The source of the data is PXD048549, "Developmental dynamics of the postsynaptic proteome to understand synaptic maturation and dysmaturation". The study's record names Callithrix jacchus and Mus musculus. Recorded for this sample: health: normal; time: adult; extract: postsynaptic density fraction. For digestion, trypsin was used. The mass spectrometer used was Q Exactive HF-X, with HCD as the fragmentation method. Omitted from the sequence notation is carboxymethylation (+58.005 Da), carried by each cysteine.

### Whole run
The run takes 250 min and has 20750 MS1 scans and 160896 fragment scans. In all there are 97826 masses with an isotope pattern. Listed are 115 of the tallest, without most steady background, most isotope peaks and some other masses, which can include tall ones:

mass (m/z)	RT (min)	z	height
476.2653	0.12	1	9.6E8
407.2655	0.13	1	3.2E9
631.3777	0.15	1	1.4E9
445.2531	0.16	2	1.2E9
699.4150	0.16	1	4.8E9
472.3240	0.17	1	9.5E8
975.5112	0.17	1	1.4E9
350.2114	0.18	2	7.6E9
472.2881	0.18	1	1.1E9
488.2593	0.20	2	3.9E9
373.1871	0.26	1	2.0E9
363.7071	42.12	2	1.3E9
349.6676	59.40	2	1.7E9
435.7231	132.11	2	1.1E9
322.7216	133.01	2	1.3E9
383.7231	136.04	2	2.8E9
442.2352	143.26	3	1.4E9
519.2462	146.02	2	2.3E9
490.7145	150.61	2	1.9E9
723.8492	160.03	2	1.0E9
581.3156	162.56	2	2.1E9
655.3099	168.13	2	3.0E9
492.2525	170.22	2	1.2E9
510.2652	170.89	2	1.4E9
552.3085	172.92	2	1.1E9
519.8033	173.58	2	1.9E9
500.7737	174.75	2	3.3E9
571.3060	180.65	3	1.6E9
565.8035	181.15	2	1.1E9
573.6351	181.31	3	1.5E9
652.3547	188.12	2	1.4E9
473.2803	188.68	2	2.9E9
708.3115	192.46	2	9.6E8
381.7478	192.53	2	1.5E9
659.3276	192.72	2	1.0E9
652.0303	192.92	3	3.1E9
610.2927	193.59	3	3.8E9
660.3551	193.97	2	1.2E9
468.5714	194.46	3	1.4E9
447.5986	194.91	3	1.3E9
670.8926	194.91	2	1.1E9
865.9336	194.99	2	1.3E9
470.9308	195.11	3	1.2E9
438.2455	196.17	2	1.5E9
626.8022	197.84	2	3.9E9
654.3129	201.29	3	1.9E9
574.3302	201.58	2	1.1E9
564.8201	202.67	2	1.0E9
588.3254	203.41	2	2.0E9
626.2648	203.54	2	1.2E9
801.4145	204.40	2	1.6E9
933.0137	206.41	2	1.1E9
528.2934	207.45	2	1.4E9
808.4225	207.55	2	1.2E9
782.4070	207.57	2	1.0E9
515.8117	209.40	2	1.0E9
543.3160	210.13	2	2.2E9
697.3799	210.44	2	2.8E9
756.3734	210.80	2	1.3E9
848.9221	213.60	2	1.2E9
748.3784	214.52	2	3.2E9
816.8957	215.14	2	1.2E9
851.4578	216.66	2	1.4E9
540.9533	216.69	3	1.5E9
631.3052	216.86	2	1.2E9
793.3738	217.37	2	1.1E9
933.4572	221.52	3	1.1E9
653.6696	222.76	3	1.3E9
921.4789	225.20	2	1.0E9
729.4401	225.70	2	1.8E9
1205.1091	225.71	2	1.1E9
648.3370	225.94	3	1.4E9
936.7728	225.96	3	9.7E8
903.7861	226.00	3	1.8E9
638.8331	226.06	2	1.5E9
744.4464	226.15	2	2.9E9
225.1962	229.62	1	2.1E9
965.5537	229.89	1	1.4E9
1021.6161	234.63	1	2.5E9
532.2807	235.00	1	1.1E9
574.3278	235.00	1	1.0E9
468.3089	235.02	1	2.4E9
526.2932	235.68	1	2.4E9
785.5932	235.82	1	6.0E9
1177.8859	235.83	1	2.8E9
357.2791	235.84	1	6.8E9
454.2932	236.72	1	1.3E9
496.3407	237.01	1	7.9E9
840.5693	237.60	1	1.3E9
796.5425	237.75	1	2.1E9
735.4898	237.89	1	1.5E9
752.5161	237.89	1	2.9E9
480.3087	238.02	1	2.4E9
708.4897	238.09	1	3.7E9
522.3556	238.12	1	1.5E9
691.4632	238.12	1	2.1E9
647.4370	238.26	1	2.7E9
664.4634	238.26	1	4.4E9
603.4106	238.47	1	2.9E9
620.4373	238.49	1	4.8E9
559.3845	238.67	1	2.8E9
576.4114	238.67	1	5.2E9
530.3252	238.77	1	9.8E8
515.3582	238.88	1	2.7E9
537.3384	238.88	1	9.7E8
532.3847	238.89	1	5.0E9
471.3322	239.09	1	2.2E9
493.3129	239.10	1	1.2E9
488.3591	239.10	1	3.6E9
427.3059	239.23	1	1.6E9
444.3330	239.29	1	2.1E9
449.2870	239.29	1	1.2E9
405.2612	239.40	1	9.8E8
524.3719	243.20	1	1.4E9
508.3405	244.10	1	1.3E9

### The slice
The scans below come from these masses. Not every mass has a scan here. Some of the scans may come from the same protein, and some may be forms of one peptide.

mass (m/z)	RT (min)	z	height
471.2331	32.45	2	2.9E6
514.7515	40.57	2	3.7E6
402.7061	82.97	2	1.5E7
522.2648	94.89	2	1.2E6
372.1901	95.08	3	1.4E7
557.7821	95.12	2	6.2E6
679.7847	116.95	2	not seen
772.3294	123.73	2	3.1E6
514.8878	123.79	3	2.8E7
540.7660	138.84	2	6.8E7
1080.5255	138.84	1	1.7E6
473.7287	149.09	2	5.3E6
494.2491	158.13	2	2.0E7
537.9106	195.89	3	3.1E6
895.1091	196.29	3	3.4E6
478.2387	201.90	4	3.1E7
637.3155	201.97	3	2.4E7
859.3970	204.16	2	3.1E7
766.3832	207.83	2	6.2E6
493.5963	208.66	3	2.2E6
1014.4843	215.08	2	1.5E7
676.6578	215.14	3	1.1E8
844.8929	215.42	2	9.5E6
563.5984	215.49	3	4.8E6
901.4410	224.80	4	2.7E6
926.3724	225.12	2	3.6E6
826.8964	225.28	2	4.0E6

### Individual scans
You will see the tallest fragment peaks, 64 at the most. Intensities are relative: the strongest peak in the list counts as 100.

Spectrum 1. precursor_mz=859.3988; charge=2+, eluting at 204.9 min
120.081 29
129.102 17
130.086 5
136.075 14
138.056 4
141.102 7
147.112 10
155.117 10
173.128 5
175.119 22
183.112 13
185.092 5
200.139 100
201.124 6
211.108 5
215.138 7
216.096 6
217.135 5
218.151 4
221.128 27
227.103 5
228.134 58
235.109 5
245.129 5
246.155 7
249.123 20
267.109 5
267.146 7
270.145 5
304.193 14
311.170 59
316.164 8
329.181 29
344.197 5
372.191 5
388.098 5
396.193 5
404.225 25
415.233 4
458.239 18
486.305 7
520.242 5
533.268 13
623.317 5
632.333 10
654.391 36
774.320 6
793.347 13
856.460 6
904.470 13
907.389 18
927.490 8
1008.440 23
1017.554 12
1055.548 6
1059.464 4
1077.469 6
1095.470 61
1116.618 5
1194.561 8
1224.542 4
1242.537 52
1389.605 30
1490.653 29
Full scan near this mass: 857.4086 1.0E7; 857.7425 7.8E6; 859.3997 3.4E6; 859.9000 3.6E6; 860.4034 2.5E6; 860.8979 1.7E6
First choice: NITFFSTNCVEGTAR, 99%
Protein: Sodium/potassium-transporting ATPase subunit alpha-3 (Atp1a3, Q6PIC6, Mus musculus)
Fragment matches:
* 200.139 = a2
* 1095.470 = y10
* 311.170 = b3-18
* 228.134 = b2
* 1242.537 = y11
* 1389.605 = y12
* 120.081 = F immonium
* 1490.653 = y13
* 329.181 = b3
* 221.128 = internal TF-28
* 404.225 = y4
* 1008.440 = y9
* 175.119 = y1
* 249.123 = internal TF
* 458.239 = b4-18
* 907.389 = y8
* 533.268 = y5
* 793.347 = y7
* 632.333 = y6
* 215.138 = internal IT
* 246.155 = y2
* 216.096 = internal TN
* 1077.469 = y10-18
* 623.317 = b5
* 211.108 = b2-17
* 235.109 = internal FS
* 396.193 = internal TFF

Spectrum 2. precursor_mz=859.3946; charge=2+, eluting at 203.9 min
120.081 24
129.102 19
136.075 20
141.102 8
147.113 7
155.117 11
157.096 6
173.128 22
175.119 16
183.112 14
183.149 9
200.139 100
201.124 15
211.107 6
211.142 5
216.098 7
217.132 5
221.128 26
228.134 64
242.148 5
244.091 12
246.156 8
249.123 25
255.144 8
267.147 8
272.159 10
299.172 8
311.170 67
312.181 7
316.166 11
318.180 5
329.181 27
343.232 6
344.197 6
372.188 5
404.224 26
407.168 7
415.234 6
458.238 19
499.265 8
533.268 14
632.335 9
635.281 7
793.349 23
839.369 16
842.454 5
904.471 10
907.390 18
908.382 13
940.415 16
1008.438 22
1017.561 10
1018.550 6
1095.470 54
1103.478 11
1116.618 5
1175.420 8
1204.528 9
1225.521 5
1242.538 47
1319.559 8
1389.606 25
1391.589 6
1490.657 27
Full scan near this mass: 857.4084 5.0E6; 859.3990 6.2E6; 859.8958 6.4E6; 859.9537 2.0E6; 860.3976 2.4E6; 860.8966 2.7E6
Same precursor as scan 1. The peaks in common include that scan's y6, y7, y8, y9, y10, y11, y12 and y13.
First choice: NITFFSTNCVEGTAR, 99%
Protein: Sodium/potassium-transporting ATPase subunit alpha-3 (Atp1a3, Q6PIC6, Mus musculus)
Fragment matches:
* 200.139 = a2
* 311.170 = b3-18
* 228.134 = b2
* 1095.470 = y10
* 1242.538 = y11
* 329.181 = b3
* 1490.657 = y13
* 221.128 = internal TF-28
* 404.224 = y4
* 1389.606 = y12
* 249.123 = internal TF
* 120.081 = F immonium
* 793.349 = y7
* 1008.438 = y9
* 458.238 = b4-18
* 907.390 = y8
* 175.119 = y1
* 533.268 = y5
* 632.335 = y6
* 246.156 = y2
* 216.098 = internal TN
* 211.107 = b2-17
* 1225.521 = y11-17

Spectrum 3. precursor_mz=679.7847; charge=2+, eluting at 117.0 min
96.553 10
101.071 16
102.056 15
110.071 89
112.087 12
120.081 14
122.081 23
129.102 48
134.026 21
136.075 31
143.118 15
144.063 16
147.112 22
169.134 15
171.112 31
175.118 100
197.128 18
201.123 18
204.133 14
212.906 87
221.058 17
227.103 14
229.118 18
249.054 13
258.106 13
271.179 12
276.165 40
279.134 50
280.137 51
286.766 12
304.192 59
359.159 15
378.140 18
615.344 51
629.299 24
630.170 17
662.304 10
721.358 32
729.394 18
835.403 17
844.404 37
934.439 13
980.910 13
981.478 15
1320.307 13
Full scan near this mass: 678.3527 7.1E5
First choice: DCTHDNPLETR, 99%
Protein: Sodium/potassium-transporting ATPase subunit alpha-3 (Atp1a3, Q6PIC6, Mus musculus)
Fragment matches:
* 175.118 = y1
* 110.071 = H immonium
* 615.344 = y5
* 276.165 = y2
* 844.404 = y7
* 729.394 = y6
* 630.170 = b5
* 981.478 = y8
* 102.056 = E immonium
* 249.054 = a2
* 112.087 = R-17 immonium

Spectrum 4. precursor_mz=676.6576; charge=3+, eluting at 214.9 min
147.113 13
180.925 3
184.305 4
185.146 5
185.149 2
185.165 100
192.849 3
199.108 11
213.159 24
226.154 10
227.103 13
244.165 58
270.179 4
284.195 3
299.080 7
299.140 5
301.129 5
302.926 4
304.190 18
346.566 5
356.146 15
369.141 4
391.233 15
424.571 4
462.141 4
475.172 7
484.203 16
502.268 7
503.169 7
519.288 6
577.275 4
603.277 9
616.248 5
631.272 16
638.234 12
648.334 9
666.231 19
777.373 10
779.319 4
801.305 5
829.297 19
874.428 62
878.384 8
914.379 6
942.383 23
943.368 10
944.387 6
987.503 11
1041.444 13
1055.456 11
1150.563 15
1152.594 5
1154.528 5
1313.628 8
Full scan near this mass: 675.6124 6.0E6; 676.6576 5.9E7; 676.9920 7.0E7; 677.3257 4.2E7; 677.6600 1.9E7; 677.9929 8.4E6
First choice: VLGFCHYYLPEEQFPK, 99%
Protein: Sodium/potassium-transporting ATPase subunit alpha-3 (Atp1a3, Q6PIC6, Mus musculus)
Fragment matches:
* 185.165 = a2
* 874.428 = y7
* 244.165 = y2
* 213.159 = b2
* 484.203 = internal PEEQ
* 631.272 = internal PEEQF
* 391.233 = y3
* 356.146 = internal PEE
* 1150.563 = y9
* 227.103 = internal PE
* 1041.444 = b8
* 147.113 = y1
* 199.108 = internal PE-28
* 987.503 = y8
* 777.373 = y6
* 226.154 = y2-18
* 648.334 = y5
* 878.384 = b7
* 1313.628 = y10
* 299.080 = internal CH
* 502.268 = y4-17
* 503.169 = internal GFCH
* 519.288 = y4
* 301.129 = internal HY
* 1154.528 = b9
* 577.275 = internal HYYL
* 462.141 = internal CHY
* 270.179 = b3

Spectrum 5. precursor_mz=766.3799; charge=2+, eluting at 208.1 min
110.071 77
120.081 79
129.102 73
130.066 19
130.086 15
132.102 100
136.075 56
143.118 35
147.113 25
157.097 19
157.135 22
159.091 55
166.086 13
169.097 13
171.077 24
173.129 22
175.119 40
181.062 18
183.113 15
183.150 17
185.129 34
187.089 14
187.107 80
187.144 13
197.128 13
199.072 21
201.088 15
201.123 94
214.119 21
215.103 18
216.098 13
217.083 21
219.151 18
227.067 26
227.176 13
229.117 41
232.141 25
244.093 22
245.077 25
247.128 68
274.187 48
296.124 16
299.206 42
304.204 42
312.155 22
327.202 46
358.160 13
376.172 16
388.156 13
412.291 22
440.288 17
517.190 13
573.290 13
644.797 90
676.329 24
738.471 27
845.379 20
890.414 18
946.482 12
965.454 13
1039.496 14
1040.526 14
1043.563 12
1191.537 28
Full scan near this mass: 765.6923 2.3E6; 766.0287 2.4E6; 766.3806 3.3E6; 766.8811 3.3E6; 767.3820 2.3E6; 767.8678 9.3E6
First choice: GVGIISEGNETVEDI, 99%
Protein: Sodium/potassium-transporting ATPase subunit alpha-3 (Atp1a3, Q6PIC6, Mus musculus) (or a close relative)
Fragment matches:
* 132.102 = y1
* 129.102 = a2
* 247.128 = y2
* 327.202 = b4
* 299.206 = a4
* 229.117 = y2-18
* 412.291 = a5
* 214.119 = b3
* 157.097 = b2
* 440.288 = b5
* 376.172 = y3
* 1039.496 = b11-18
* 358.160 = y3-18

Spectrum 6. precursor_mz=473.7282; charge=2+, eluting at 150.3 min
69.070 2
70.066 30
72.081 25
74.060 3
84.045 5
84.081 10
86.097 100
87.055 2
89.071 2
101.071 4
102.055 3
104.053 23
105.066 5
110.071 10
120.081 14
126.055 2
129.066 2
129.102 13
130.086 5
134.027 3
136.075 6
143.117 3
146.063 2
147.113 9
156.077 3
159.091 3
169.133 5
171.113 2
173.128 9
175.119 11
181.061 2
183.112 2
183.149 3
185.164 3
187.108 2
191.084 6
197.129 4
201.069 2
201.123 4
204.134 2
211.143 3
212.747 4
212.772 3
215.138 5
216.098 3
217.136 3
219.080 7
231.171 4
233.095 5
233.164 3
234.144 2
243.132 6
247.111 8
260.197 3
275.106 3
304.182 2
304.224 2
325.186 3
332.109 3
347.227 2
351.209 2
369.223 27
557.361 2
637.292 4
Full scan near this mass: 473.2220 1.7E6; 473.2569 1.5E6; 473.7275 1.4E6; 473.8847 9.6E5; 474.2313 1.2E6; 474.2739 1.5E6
First choice: no confident match

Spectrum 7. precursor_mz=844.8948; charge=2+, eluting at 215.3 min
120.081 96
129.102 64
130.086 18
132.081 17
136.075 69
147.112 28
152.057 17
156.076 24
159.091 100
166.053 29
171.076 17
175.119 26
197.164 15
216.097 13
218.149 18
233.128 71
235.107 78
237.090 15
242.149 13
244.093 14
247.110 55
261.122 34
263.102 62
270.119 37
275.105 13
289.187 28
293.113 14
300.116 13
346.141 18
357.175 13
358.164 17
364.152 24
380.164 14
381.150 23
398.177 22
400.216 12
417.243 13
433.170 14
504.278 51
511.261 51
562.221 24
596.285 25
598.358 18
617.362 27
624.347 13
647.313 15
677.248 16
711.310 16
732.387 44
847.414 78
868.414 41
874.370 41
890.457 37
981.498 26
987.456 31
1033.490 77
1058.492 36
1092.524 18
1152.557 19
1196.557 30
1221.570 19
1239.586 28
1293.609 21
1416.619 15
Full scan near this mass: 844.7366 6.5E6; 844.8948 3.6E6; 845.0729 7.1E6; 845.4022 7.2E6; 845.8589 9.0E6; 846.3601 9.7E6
First choice: DFTSEQIDEILQNH, 99%
Protein: Sodium/potassium-transporting ATPase subunit alpha-3 (Atp1a3, Q6PIC6, Mus musculus)
Fragment matches:
* 120.081 = F immonium
* 235.107 = a2
* 263.102 = b2
* 511.261 = y4
* 868.414 = y7
* 270.119 = y2
* 981.498 = y8
* 156.076 = y1
* 364.152 = b3
* 381.150 = y3-17
* 398.177 = y3
* 1221.570 = y10-17
* 1092.524 = y9-17
* 346.141 = b3-18
* 433.170 = b4-18
* 380.164 = y3-18
* 624.347 = y5
* 357.175 = internal QID

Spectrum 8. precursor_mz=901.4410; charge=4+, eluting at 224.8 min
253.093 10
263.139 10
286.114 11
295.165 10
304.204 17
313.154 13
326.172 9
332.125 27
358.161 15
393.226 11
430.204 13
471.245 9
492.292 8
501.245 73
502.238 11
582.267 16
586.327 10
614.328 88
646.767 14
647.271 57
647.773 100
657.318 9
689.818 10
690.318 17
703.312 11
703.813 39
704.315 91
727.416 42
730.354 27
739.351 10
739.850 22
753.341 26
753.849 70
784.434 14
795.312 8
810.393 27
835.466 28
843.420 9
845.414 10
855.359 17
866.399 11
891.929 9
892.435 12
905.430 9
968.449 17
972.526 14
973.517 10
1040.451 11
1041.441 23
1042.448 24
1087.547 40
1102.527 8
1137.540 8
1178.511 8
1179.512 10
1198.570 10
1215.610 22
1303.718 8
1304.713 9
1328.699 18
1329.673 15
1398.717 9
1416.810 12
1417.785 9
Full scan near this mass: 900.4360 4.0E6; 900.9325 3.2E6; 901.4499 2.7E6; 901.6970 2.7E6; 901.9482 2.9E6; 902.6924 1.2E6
First choice: ACVIHGTDLKDFTSEQIDEILQN[Deamidated]HTEIVFAR at M+1, 90%
Protein: Sodium/potassium-transporting ATPase subunit alpha-3 (Atp1a3, Q6PIC6, Mus musculus)
Fragment matches:
* 1087.547 = y9
* 835.466 = y7
* 730.354 = b13(2+)
* 332.125 = b3
* 1215.610 = y10
* 1328.699 = y11
* 855.359 = b8
* 968.449 = b9
* 582.267 = b5
* 358.161 = internal IDE
* 972.526 = y8
* 393.226 = y3
* 1198.570 = y10-17
* 843.420 = y14(2+)
* 471.245 = internal IDEI
* 492.292 = y4
* 1137.540 = b20(2+)

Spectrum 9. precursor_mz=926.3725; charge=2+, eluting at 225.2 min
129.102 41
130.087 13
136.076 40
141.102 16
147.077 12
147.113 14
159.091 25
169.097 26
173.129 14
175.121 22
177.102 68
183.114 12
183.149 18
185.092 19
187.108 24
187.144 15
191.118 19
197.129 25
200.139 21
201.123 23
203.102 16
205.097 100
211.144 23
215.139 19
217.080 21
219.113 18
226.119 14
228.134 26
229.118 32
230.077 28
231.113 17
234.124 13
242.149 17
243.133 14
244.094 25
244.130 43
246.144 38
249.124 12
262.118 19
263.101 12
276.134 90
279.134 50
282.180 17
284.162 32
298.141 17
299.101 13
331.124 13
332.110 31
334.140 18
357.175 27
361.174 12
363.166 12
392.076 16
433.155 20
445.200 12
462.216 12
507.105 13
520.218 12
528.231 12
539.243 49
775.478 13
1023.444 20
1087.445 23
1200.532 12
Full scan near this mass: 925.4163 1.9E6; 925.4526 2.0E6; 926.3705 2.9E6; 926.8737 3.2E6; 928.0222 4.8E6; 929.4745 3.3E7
First choice: GFAFDCDDVNFTTDNL, 85%
Protein: Sodium/potassium-transporting ATPase subunit alpha-3 (Atp1a3, Q6PIC6, Mus musculus)
Fragment matches:
* 205.097 = b2
* 276.134 = b3
* 177.102 = a2
* 246.144 = y2
* 229.118 = y2-17
* 228.134 = y2-18
* 334.140 = internal AFD
* 392.076 = internal DCD
* 507.105 = internal DCDD
* 331.124 = internal TDN
* 363.166 = internal NFT
* 462.216 = y4
* 520.218 = b5-18
* 361.174 = y3

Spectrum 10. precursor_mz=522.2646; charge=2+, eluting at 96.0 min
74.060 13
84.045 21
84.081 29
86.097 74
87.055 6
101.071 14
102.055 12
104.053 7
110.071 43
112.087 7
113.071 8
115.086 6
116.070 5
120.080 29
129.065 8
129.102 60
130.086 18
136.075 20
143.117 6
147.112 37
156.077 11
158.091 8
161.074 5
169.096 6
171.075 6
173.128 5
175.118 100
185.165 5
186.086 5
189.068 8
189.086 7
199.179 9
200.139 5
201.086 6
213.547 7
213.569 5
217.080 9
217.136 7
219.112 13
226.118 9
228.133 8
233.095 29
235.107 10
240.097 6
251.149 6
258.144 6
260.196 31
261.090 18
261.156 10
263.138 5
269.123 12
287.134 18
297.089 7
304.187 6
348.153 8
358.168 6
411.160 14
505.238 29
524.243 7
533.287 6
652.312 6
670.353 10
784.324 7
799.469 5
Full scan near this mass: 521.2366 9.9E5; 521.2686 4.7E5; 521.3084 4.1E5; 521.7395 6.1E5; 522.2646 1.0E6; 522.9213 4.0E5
First choice: CVIHGTDLK, 99%
Protein: Sodium/potassium-transporting ATPase subunit alpha-3 (Atp1a3, Q6PIC6, Mus musculus)
Fragment matches:
* 86.097 = L/I immonium
* 129.102 = y1-18
* 110.071 = H immonium
* 147.112 = y1
* 260.196 = y2
* 233.095 = a2
* 84.081 = K-17 immonium
* 130.086 = y1-17
* 261.090 = b2
* 411.160 = internal HGTD
* 74.060 = T immonium
* 670.353 = y6
* 784.324 = b7
* 533.287 = y5
* 258.144 = y5-18(2+)

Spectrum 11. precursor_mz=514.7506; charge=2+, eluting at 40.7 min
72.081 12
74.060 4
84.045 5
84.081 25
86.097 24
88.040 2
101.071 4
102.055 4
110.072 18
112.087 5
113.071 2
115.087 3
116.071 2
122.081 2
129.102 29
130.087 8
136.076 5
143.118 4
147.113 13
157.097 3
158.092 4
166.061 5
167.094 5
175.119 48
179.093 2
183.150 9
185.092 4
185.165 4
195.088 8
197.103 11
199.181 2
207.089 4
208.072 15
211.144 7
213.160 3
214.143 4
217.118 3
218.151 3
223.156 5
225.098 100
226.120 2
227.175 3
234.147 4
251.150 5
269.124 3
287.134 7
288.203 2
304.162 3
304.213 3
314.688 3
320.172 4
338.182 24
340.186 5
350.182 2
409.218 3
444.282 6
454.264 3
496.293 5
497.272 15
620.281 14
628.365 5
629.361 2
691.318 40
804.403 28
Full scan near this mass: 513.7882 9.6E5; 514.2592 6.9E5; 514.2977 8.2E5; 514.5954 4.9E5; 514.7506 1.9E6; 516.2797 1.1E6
First choice: SHIAGLCNR, 95%
Protein: Sodium/potassium-transporting ATPase subunit alpha-3 (Atp1a3, Q6PIC6, Mus musculus)
Fragment matches:
* 225.098 = b2
* 175.119 = y1
* 691.318 = y6
* 804.403 = y7
* 86.097 = L/I immonium
* 338.182 = b3
* 110.072 = H immonium
* 620.281 = y5
* 197.103 = a2
* 223.156 = internal HI-28
* 112.087 = R-17 immonium
* 251.150 = internal HI
* 207.089 = b2-18
* 158.092 = y1-17
* 320.172 = b3-18
* 409.218 = b4

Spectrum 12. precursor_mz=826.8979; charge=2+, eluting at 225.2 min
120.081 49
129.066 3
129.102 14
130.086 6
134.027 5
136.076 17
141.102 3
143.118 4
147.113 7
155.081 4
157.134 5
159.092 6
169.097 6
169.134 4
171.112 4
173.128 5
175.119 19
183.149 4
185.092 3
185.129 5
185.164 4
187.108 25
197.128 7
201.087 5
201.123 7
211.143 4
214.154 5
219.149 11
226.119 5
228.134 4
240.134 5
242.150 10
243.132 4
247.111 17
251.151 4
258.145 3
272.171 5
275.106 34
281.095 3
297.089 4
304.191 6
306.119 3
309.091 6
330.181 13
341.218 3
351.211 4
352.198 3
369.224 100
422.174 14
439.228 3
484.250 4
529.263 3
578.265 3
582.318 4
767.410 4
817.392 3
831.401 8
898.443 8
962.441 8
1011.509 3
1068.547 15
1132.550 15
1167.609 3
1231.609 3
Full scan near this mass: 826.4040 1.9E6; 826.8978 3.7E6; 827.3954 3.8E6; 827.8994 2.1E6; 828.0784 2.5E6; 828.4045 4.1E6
First choice: LCFVGLMSM[Oxidation]IDPPR, 95%
Protein: Sodium/potassium-transporting ATPase subunit alpha-3 (Atp1a3, Q6PIC6, Mus musculus) (or a close relative)
Fragment matches:
* 369.224 = y3
* 120.081 = F immonium
* 275.106 = b2
* 175.119 = y1
* 247.111 = a2
* 1132.550 = y10
* 1068.547 = y10-64
* 422.174 = b3
* 962.441 = y8
* 831.401 = y7
* 898.443 = y8-64
* 309.091 = internal CF
* 272.171 = y2
* 143.118 = internal GL-28
* 351.211 = y3-18
* 171.112 = internal GL
* 484.250 = y4
* 578.265 = b5
* 281.095 = internal CF-28
* 1231.609 = y11
* 529.263 = y9-18(2+)
* 352.198 = y3-17

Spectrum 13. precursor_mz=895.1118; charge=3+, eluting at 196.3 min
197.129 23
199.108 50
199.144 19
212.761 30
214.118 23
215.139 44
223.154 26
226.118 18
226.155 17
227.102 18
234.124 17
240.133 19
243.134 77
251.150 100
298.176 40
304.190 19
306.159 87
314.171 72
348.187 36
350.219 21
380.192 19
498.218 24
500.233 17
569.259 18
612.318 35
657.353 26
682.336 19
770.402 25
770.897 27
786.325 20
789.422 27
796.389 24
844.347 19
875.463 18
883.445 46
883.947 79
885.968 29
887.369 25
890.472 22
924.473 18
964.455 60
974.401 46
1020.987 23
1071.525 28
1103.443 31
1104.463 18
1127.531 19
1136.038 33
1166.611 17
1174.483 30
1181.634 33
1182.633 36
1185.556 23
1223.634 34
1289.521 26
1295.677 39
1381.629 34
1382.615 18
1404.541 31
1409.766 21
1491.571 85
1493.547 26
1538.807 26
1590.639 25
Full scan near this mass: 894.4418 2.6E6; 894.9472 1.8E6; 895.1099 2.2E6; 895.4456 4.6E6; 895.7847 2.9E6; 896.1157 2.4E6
First choice: LEAVETLGSTSTICSDKTGTLTQNR, 90%
Protein: Sodium/potassium-transporting ATPase subunit alpha-3 (Atp1a3, Q6PIC6, Mus musculus) (or a close relative)
Fragment matches:
* 243.134 = b2
* 314.171 = b3
* 964.455 = y18(2+)
* 215.139 = a2
* 1381.629 = y12
* 1136.038 = y21(2+)
* 1071.525 = y20(2+)
* 789.422 = y7
* 1185.556 = y22(2+)
* 1020.987 = y19(2+)
* 890.472 = y8
* 1127.531 = y21-17(2+)

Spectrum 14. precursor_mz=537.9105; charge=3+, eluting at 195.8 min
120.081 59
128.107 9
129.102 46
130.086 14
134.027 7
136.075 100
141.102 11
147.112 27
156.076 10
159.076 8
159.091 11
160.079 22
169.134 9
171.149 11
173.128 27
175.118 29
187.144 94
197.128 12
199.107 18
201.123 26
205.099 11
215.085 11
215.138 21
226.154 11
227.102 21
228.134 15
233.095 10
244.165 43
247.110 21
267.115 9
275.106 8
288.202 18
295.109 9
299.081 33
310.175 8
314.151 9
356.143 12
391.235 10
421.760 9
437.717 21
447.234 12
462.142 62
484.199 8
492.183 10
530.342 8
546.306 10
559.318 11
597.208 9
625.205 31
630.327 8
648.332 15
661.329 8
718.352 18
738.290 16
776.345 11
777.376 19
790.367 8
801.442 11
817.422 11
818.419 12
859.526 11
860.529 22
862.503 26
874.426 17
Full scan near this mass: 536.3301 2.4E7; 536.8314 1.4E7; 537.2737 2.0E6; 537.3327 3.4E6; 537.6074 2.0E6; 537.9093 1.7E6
Against scan 4, this peptide measures about 416.24 Da lighter. The peaks in common include scan 4's y1, y2, y3, y5, y6 and y7. Shifted by that mass: that scan's b7 to 462.142 (b3 here), b8 to 625.205 (b4 here), b9 to 738.290 (b5 here).
First choice: CHYYLPEEQFPK, 99%
Protein: Sodium/potassium-transporting ATPase subunit alpha-3 (Atp1a3, Q6PIC6, Mus musculus)
Fragment matches:
* 136.075 = Y immonium
* 462.142 = b3
* 120.081 = F immonium
* 129.102 = y1-18
* 244.165 = y2
* 299.081 = b2
* 625.205 = b4
* 147.112 = y1
* 437.717 = y7(2+)
* 777.376 = y6
* 874.426 = y7
* 738.290 = b5
* 648.332 = y5
* 130.086 = y1-17
* 356.143 = internal PEE
* 226.154 = y2-18
* 391.235 = y3
* 597.208 = a4
* 630.327 = y5-18
* 484.199 = internal PEEQ
* 134.027 = a1

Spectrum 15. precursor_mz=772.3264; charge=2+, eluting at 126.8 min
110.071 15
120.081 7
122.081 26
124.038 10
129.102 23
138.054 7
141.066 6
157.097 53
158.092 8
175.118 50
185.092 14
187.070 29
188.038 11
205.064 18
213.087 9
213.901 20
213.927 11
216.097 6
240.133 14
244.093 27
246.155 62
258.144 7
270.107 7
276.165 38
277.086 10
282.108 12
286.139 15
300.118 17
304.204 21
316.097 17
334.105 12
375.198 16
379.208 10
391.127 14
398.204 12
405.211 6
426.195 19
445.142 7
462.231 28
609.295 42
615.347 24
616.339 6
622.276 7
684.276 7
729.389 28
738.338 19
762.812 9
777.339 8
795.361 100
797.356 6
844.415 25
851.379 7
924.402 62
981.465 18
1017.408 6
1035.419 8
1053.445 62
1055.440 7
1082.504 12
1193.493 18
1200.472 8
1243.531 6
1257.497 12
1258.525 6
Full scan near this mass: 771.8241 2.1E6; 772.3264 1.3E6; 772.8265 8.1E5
First choice: SPDCTHDNPLETR at M+1, 99%
Protein: Sodium/potassium-transporting ATPase subunit alpha-3 (Atp1a3, Q6PIC6, Mus musculus)
Fragment matches:
* 157.097 = a2
* 175.118 = y1
* 276.165 = y2
* 729.389 = y6
* 844.415 = y7
* 615.347 = y5
* 981.465 = y8
* 300.118 = b3
* 110.071 = H immonium
* 185.092 = b2
* 282.108 = b3-18
* 1082.504 = y9
* 762.812 = precursor-18(2+)
* 158.092 = y1-17
* 622.276 = y10(2+)
* 405.211 = y3
* 1243.531 = y10

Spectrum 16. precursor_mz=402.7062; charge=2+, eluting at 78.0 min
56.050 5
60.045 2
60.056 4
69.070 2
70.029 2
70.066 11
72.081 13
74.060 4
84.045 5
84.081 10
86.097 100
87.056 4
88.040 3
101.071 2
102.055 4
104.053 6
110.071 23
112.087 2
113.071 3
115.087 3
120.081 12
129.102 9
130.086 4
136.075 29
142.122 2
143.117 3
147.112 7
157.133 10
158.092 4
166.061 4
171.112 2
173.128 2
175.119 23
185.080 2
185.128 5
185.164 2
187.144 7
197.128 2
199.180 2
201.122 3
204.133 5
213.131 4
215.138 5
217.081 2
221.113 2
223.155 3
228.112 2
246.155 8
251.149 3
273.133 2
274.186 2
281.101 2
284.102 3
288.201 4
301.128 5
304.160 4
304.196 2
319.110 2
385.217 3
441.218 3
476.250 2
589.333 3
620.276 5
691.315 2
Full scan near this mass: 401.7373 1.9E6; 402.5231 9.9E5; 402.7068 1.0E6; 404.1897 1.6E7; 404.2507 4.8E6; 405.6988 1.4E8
Against scan 11, the neutral mass is about 224.09 Da lighter. Shared peaks include that scan's y1, y5 and y6. Shifted by that mass: scan 11's b4 to 185.128 (b2 here).
First choice: IAGLCNR, 80%
Protein: Sodium/potassium-transporting ATPase subunit alpha-3 (Atp1a3, Q6PIC6, Mus musculus) (or a close relative), if the peptide is right
Fragment matches:
* 86.097 = L/I immonium
* 175.119 = y1
* 157.133 = a2
* 185.128 = b2
* 620.276 = y5
* 87.056 = N immonium
* 158.092 = y1-17
* 112.087 = R-17 immonium
* 691.315 = y6

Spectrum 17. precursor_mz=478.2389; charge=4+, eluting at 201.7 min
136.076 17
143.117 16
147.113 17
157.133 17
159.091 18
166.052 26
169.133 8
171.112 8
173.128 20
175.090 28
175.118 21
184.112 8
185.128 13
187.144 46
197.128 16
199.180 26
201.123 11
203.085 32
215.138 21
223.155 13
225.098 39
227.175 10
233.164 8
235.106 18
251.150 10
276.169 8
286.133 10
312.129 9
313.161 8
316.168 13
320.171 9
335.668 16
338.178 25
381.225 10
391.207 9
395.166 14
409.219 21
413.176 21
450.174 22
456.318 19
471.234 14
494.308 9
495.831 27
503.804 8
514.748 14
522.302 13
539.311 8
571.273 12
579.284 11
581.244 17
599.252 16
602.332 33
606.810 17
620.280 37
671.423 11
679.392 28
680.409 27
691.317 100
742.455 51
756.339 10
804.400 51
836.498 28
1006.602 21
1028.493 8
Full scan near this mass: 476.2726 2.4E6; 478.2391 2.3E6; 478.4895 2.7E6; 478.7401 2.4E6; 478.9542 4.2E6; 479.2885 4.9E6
Relative to scan 11, this peptide measures about 881.44 Da heavier. Recurring here: scan 11's y1, y5, y6 and y7.
First choice: SSHTWVALSHIAGLCNR, 99%
Protein: Sodium/potassium-transporting ATPase subunit alpha-3 (Atp1a3, Q6PIC6, Mus musculus)
Fragment matches:
* 691.317 = y6
* 804.400 = y7
* 620.280 = y5
* 338.178 = internal LSH
* 450.174 = y3
* 413.176 = b4
* 175.118 = y1
* 409.219 = internal ALSH
* 159.091 = W immonium
* 581.244 = b5-18
* 606.810 = y11(2+)
* 599.252 = b5
* 514.748 = y9(2+)
* 395.166 = b4-18
* 471.234 = y8(2+)
* 579.284 = b16(3+)
* 320.171 = internal LSH-18
* 312.129 = b3
* 1028.493 = y9

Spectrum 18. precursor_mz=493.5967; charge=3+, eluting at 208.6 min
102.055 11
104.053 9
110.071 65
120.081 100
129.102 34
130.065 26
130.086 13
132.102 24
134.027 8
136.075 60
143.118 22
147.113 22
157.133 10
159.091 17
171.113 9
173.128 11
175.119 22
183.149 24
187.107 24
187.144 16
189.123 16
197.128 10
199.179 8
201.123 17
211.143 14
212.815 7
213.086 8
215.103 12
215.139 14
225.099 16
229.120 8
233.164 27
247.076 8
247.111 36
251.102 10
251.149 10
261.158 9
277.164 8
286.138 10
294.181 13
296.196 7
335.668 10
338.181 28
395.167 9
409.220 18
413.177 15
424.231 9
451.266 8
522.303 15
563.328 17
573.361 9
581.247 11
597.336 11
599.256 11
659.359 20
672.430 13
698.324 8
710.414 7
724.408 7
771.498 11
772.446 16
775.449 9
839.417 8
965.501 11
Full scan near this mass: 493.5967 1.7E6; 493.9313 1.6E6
Relative to scan 17, this peptide measures about 431.16 Da lighter. The peaks in common include that scan's b4 and b5. Shifted by that mass: scan 17's y5 to 189.123 (y2 here), y9 to 597.336 (y6 here).
First choice: SSHTWVALSHIAGL, 98%
Protein: Sodium/potassium-transporting ATPase subunit alpha-3 (Atp1a3, Q6PIC6, Mus musculus)
Fragment matches:
* 110.071 = H immonium
* 132.102 = y1
* 159.091 = W immonium
* 189.123 = y2
* 413.177 = b4
* 599.256 = b5
* 597.336 = y6
* 581.247 = b5-18
* 395.167 = b4-18
* 171.113 = y2-18
* 698.324 = b6
* 710.414 = y7

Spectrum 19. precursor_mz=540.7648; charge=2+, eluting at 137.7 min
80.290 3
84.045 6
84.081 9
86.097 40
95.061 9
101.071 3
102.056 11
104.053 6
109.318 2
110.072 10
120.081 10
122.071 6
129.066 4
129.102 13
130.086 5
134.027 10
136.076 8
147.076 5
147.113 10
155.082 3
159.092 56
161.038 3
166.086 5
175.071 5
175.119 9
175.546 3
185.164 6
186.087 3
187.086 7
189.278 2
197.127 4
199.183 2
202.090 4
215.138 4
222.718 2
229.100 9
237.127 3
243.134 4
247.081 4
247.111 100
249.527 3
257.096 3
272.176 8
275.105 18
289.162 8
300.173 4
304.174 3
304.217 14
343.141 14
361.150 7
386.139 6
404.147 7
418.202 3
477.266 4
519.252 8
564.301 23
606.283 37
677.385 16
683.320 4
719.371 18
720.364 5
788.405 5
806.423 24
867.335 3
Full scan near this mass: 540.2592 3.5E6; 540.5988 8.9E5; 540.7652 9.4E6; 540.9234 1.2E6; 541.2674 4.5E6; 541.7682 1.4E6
First choice: CIELSSGSVK, 99%
Protein: Sodium/potassium-transporting ATPase subunit alpha-3 (Atp1a3, Q6PIC6, Mus musculus)
Fragment matches:
* 247.111 = a2
* 86.097 = L/I immonium
* 806.423 = y8
* 564.301 = y6
* 275.105 = b2
* 677.385 = y7
* 129.102 = y1-18
* 102.056 = E immonium
* 134.027 = a1
* 147.113 = y1
* 84.081 = K-17 immonium
* 404.147 = b3
* 84.045 = E-18 immonium
* 386.139 = b3-18
* 147.076 = internal SS-28
* 130.086 = y1-17
* 788.405 = y8-18
* 175.071 = internal SS
* 477.266 = y5
* 215.138 = internal IE-28
* 243.134 = internal IE
* 257.096 = b2-18

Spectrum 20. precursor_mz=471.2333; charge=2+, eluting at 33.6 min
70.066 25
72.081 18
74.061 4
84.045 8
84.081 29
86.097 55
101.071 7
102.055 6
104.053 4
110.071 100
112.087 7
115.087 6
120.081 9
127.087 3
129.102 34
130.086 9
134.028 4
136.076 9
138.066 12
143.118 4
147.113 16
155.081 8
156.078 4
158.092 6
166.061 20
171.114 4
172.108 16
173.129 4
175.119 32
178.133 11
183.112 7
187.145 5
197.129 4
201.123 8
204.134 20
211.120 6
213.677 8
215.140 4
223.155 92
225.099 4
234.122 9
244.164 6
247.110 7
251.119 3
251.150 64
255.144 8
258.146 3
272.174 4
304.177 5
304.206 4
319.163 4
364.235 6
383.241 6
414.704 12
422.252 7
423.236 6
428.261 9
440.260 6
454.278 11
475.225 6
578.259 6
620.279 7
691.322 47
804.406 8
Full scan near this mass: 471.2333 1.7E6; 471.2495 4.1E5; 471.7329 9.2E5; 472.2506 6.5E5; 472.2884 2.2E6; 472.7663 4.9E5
Compared with scan 11, this peptide measures about 87.03 Da lighter. The peaks in common include scan 11's y1, y5, y6 and y7. Shifted by that mass: scan 11's b3 to 251.150 (b2 here).
First choice: HIAGLCNR, 95%
Protein: Sodium/potassium-transporting ATPase subunit alpha-3 (Atp1a3, Q6PIC6, Mus musculus)
Fragment matches:
* 110.071 = H immonium
* 223.155 = a2
* 251.150 = b2
* 86.097 = L/I immonium
* 691.322 = y6
* 175.119 = y1
* 804.406 = y7
* 112.087 = R-17 immonium
* 620.279 = y5
* 158.092 = y1-17
* 304.177 = b3-18
* 143.118 = internal GL-28
* 171.114 = internal GL

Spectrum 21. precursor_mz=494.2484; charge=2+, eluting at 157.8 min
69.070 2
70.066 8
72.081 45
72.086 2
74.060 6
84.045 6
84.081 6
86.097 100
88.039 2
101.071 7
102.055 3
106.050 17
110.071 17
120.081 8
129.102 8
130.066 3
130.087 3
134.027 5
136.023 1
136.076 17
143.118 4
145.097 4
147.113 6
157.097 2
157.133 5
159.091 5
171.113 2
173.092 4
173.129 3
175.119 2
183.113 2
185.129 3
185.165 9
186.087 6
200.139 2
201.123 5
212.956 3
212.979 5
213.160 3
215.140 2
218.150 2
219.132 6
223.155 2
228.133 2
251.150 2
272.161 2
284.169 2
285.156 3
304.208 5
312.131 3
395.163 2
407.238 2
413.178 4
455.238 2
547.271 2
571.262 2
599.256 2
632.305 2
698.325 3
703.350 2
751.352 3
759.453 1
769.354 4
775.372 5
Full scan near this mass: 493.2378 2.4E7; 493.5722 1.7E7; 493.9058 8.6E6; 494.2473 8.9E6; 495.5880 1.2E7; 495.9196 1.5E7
Compared with scan 18, this peptide measures about 491.29 Da lighter. The peaks in common include scan 18's b4, b5 and b6. Moved by the same mass: that scan's y6 to 106.050 (y1 here), y7 to 219.132 (y2 here).
First choice: SSHTWVALS, 99%
Protein: Sodium/potassium-transporting ATPase subunit alpha-3 (Atp1a3, Q6PIC6, Mus musculus)
Fragment matches:
* 86.097 = L/I immonium
* 72.081 = V immonium
* 110.071 = H immonium
* 106.050 = y1
* 219.132 = y2
* 74.060 = T immonium
* 157.133 = internal AL-28
* 201.123 = y2-18
* 159.091 = W immonium
* 769.354 = b7
* 143.118 = internal VA-28
* 413.178 = b4
* 185.129 = internal AL
* 698.325 = b6
* 751.352 = b7-18
* 312.131 = b3
* 599.256 = b5
* 171.113 = internal VA
* 272.161 = y3-18
* 571.262 = a5
* 395.163 = b4-18
* 88.039 = y1-18

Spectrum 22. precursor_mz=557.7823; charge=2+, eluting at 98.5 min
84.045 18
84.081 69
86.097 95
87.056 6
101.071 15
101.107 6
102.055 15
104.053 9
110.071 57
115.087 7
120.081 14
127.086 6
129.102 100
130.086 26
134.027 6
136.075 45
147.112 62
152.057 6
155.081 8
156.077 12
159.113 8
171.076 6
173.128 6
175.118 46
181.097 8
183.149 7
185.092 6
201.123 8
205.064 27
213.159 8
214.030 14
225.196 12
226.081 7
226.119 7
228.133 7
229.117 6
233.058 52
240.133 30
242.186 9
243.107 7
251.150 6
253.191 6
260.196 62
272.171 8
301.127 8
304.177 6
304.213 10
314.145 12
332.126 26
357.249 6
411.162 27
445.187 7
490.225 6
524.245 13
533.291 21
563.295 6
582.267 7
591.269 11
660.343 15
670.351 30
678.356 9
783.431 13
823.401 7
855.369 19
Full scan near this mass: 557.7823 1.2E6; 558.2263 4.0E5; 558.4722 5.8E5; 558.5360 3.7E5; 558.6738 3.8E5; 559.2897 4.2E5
Relative to scan 10, this peptide measures about 71.04 Da heavier. Shared peaks include scan 10's y1, y2, y5 and y6. Moved by the same mass: that scan's b2 to 332.126 (b3 here), b7 to 855.369 (b8 here).
First choice: ACVIHGTDLK, 99%
Protein: Sodium/potassium-transporting ATPase subunit alpha-3 (Atp1a3, Q6PIC6, Mus musculus)
Fragment matches:
* 129.102 = y1-18
* 86.097 = L/I immonium
* 84.081 = K-17 immonium
* 260.196 = y2
* 147.112 = y1
* 110.071 = H immonium
* 233.058 = b2
* 670.351 = y6
* 411.162 = internal HGTD
* 205.064 = a2
* 332.126 = b3
* 130.086 = y1-17
* 533.291 = y5
* 855.369 = b8
* 783.431 = y7
* 242.186 = y2-18
* 213.159 = internal VI
* 201.123 = internal DL-28
* 582.267 = b5
* 101.107 = K immonium
* 251.150 = internal IH
* 229.117 = internal DL

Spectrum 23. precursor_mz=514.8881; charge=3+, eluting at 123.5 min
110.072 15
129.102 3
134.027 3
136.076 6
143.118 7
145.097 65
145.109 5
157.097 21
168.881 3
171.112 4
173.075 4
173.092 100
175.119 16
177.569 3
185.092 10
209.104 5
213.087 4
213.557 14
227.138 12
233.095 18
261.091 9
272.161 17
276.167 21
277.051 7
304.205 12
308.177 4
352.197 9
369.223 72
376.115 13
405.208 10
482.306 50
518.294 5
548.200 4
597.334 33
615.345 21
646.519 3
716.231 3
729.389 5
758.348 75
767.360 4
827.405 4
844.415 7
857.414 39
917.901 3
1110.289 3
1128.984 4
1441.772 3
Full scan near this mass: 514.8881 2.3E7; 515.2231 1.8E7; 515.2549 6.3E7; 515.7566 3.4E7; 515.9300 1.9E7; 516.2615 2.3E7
Relative to scan 3, this peptide measures about 184.09 Da heavier. Shared peaks include scan 3's y1, y2, y5, y6 and y7.
First choice: SPDCTHDNPLETR, 99%
Protein: Sodium/potassium-transporting ATPase subunit alpha-3 (Atp1a3, Q6PIC6, Mus musculus)
Fragment matches:
* 597.334 = y5-18
* 157.097 = a2
* 615.345 = y5
* 276.167 = y2
* 175.119 = y1
* 110.072 = H immonium
* 405.208 = y3
* 185.092 = b2
* 844.415 = y7
* 518.294 = y4
* 729.389 = y6
* 308.177 = y5(2+)
Apparently also in the isolation window: TAVCDIPPR (2+, m/z 515.26): b2 173.092, b3 272.161, y3 369.223, y4 482.306, b5 548.200, y6 758.348, y7 857.414

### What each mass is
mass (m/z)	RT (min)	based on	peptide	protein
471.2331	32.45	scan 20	HIAGLCNR	Atp1a3
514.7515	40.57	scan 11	SHIAGLCNR	Atp1a3
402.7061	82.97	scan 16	IAGLCNR (uncertain)	Atp1a3 (or a close relative), if the peptide is right
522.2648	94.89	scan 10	CVIHGTDLK	Atp1a3
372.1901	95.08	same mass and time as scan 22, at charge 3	ACVIHGTDLK	Atp1a3
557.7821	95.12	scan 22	ACVIHGTDLK	Atp1a3
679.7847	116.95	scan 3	DCTHDNPLETR	Atp1a3
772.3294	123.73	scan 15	SPDCTHDNPLETR at M+1	Atp1a3
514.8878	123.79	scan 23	SPDCTHDNPLETR	Atp1a3
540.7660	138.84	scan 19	CIELSSGSVK	Atp1a3
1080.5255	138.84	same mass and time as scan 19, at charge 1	CIELSSGSVK	Atp1a3
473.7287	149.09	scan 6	not assigned	-
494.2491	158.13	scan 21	SSHTWVALS	Atp1a3
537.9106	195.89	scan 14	CHYYLPEEQFPK	Atp1a3
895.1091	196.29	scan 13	LEAVETLGSTSTICSDKTGTLTQNR	Atp1a3 (or a close relative)
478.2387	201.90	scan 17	SSHTWVALSHIAGLCNR	Atp1a3
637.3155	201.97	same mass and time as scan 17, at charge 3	SSHTWVALSHIAGLCNR	Atp1a3
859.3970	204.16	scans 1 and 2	NITFFSTNCVEGTAR	Atp1a3
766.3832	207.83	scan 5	GVGIISEGNETVEDI	Atp1a3 (or a close relative)
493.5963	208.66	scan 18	SSHTWVALSHIAGL	Atp1a3
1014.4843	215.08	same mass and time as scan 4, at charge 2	VLGFCHYYLPEEQFPK	Atp1a3
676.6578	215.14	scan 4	VLGFCHYYLPEEQFPK	Atp1a3
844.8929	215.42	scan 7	DFTSEQIDEILQNH	Atp1a3
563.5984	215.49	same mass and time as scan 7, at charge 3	DFTSEQIDEILQNH	Atp1a3
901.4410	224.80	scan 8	ACVIHGTDLKDFTSEQIDEILQN[Deamidated]HTEIVFAR at M+1	Atp1a3
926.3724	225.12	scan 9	GFAFDCDDVNFTTDNL	Atp1a3
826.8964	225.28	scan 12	LCFVGLMSM[Oxidation]IDPPR	Atp1a3 (or a close relative)

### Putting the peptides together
- Scans 1, 2, 3, 4, 5, 7, 8, 9, 10, 11, 12, 13, 14, 15, 17, 18, 19, 20, 21, 22 and 23: 19 peptides of Sodium/potassium-transporting ATPase subunit alpha-3 (Atp1a3, Q6PIC6, Mus musculus). These scans cover residues 218-245, 351-375, 404-420, 449-458, 542-586, 620-634 and 652-682 of its 1013 residues. 3 of the peptides could also come from a close relative. Scan 16 may belong here too.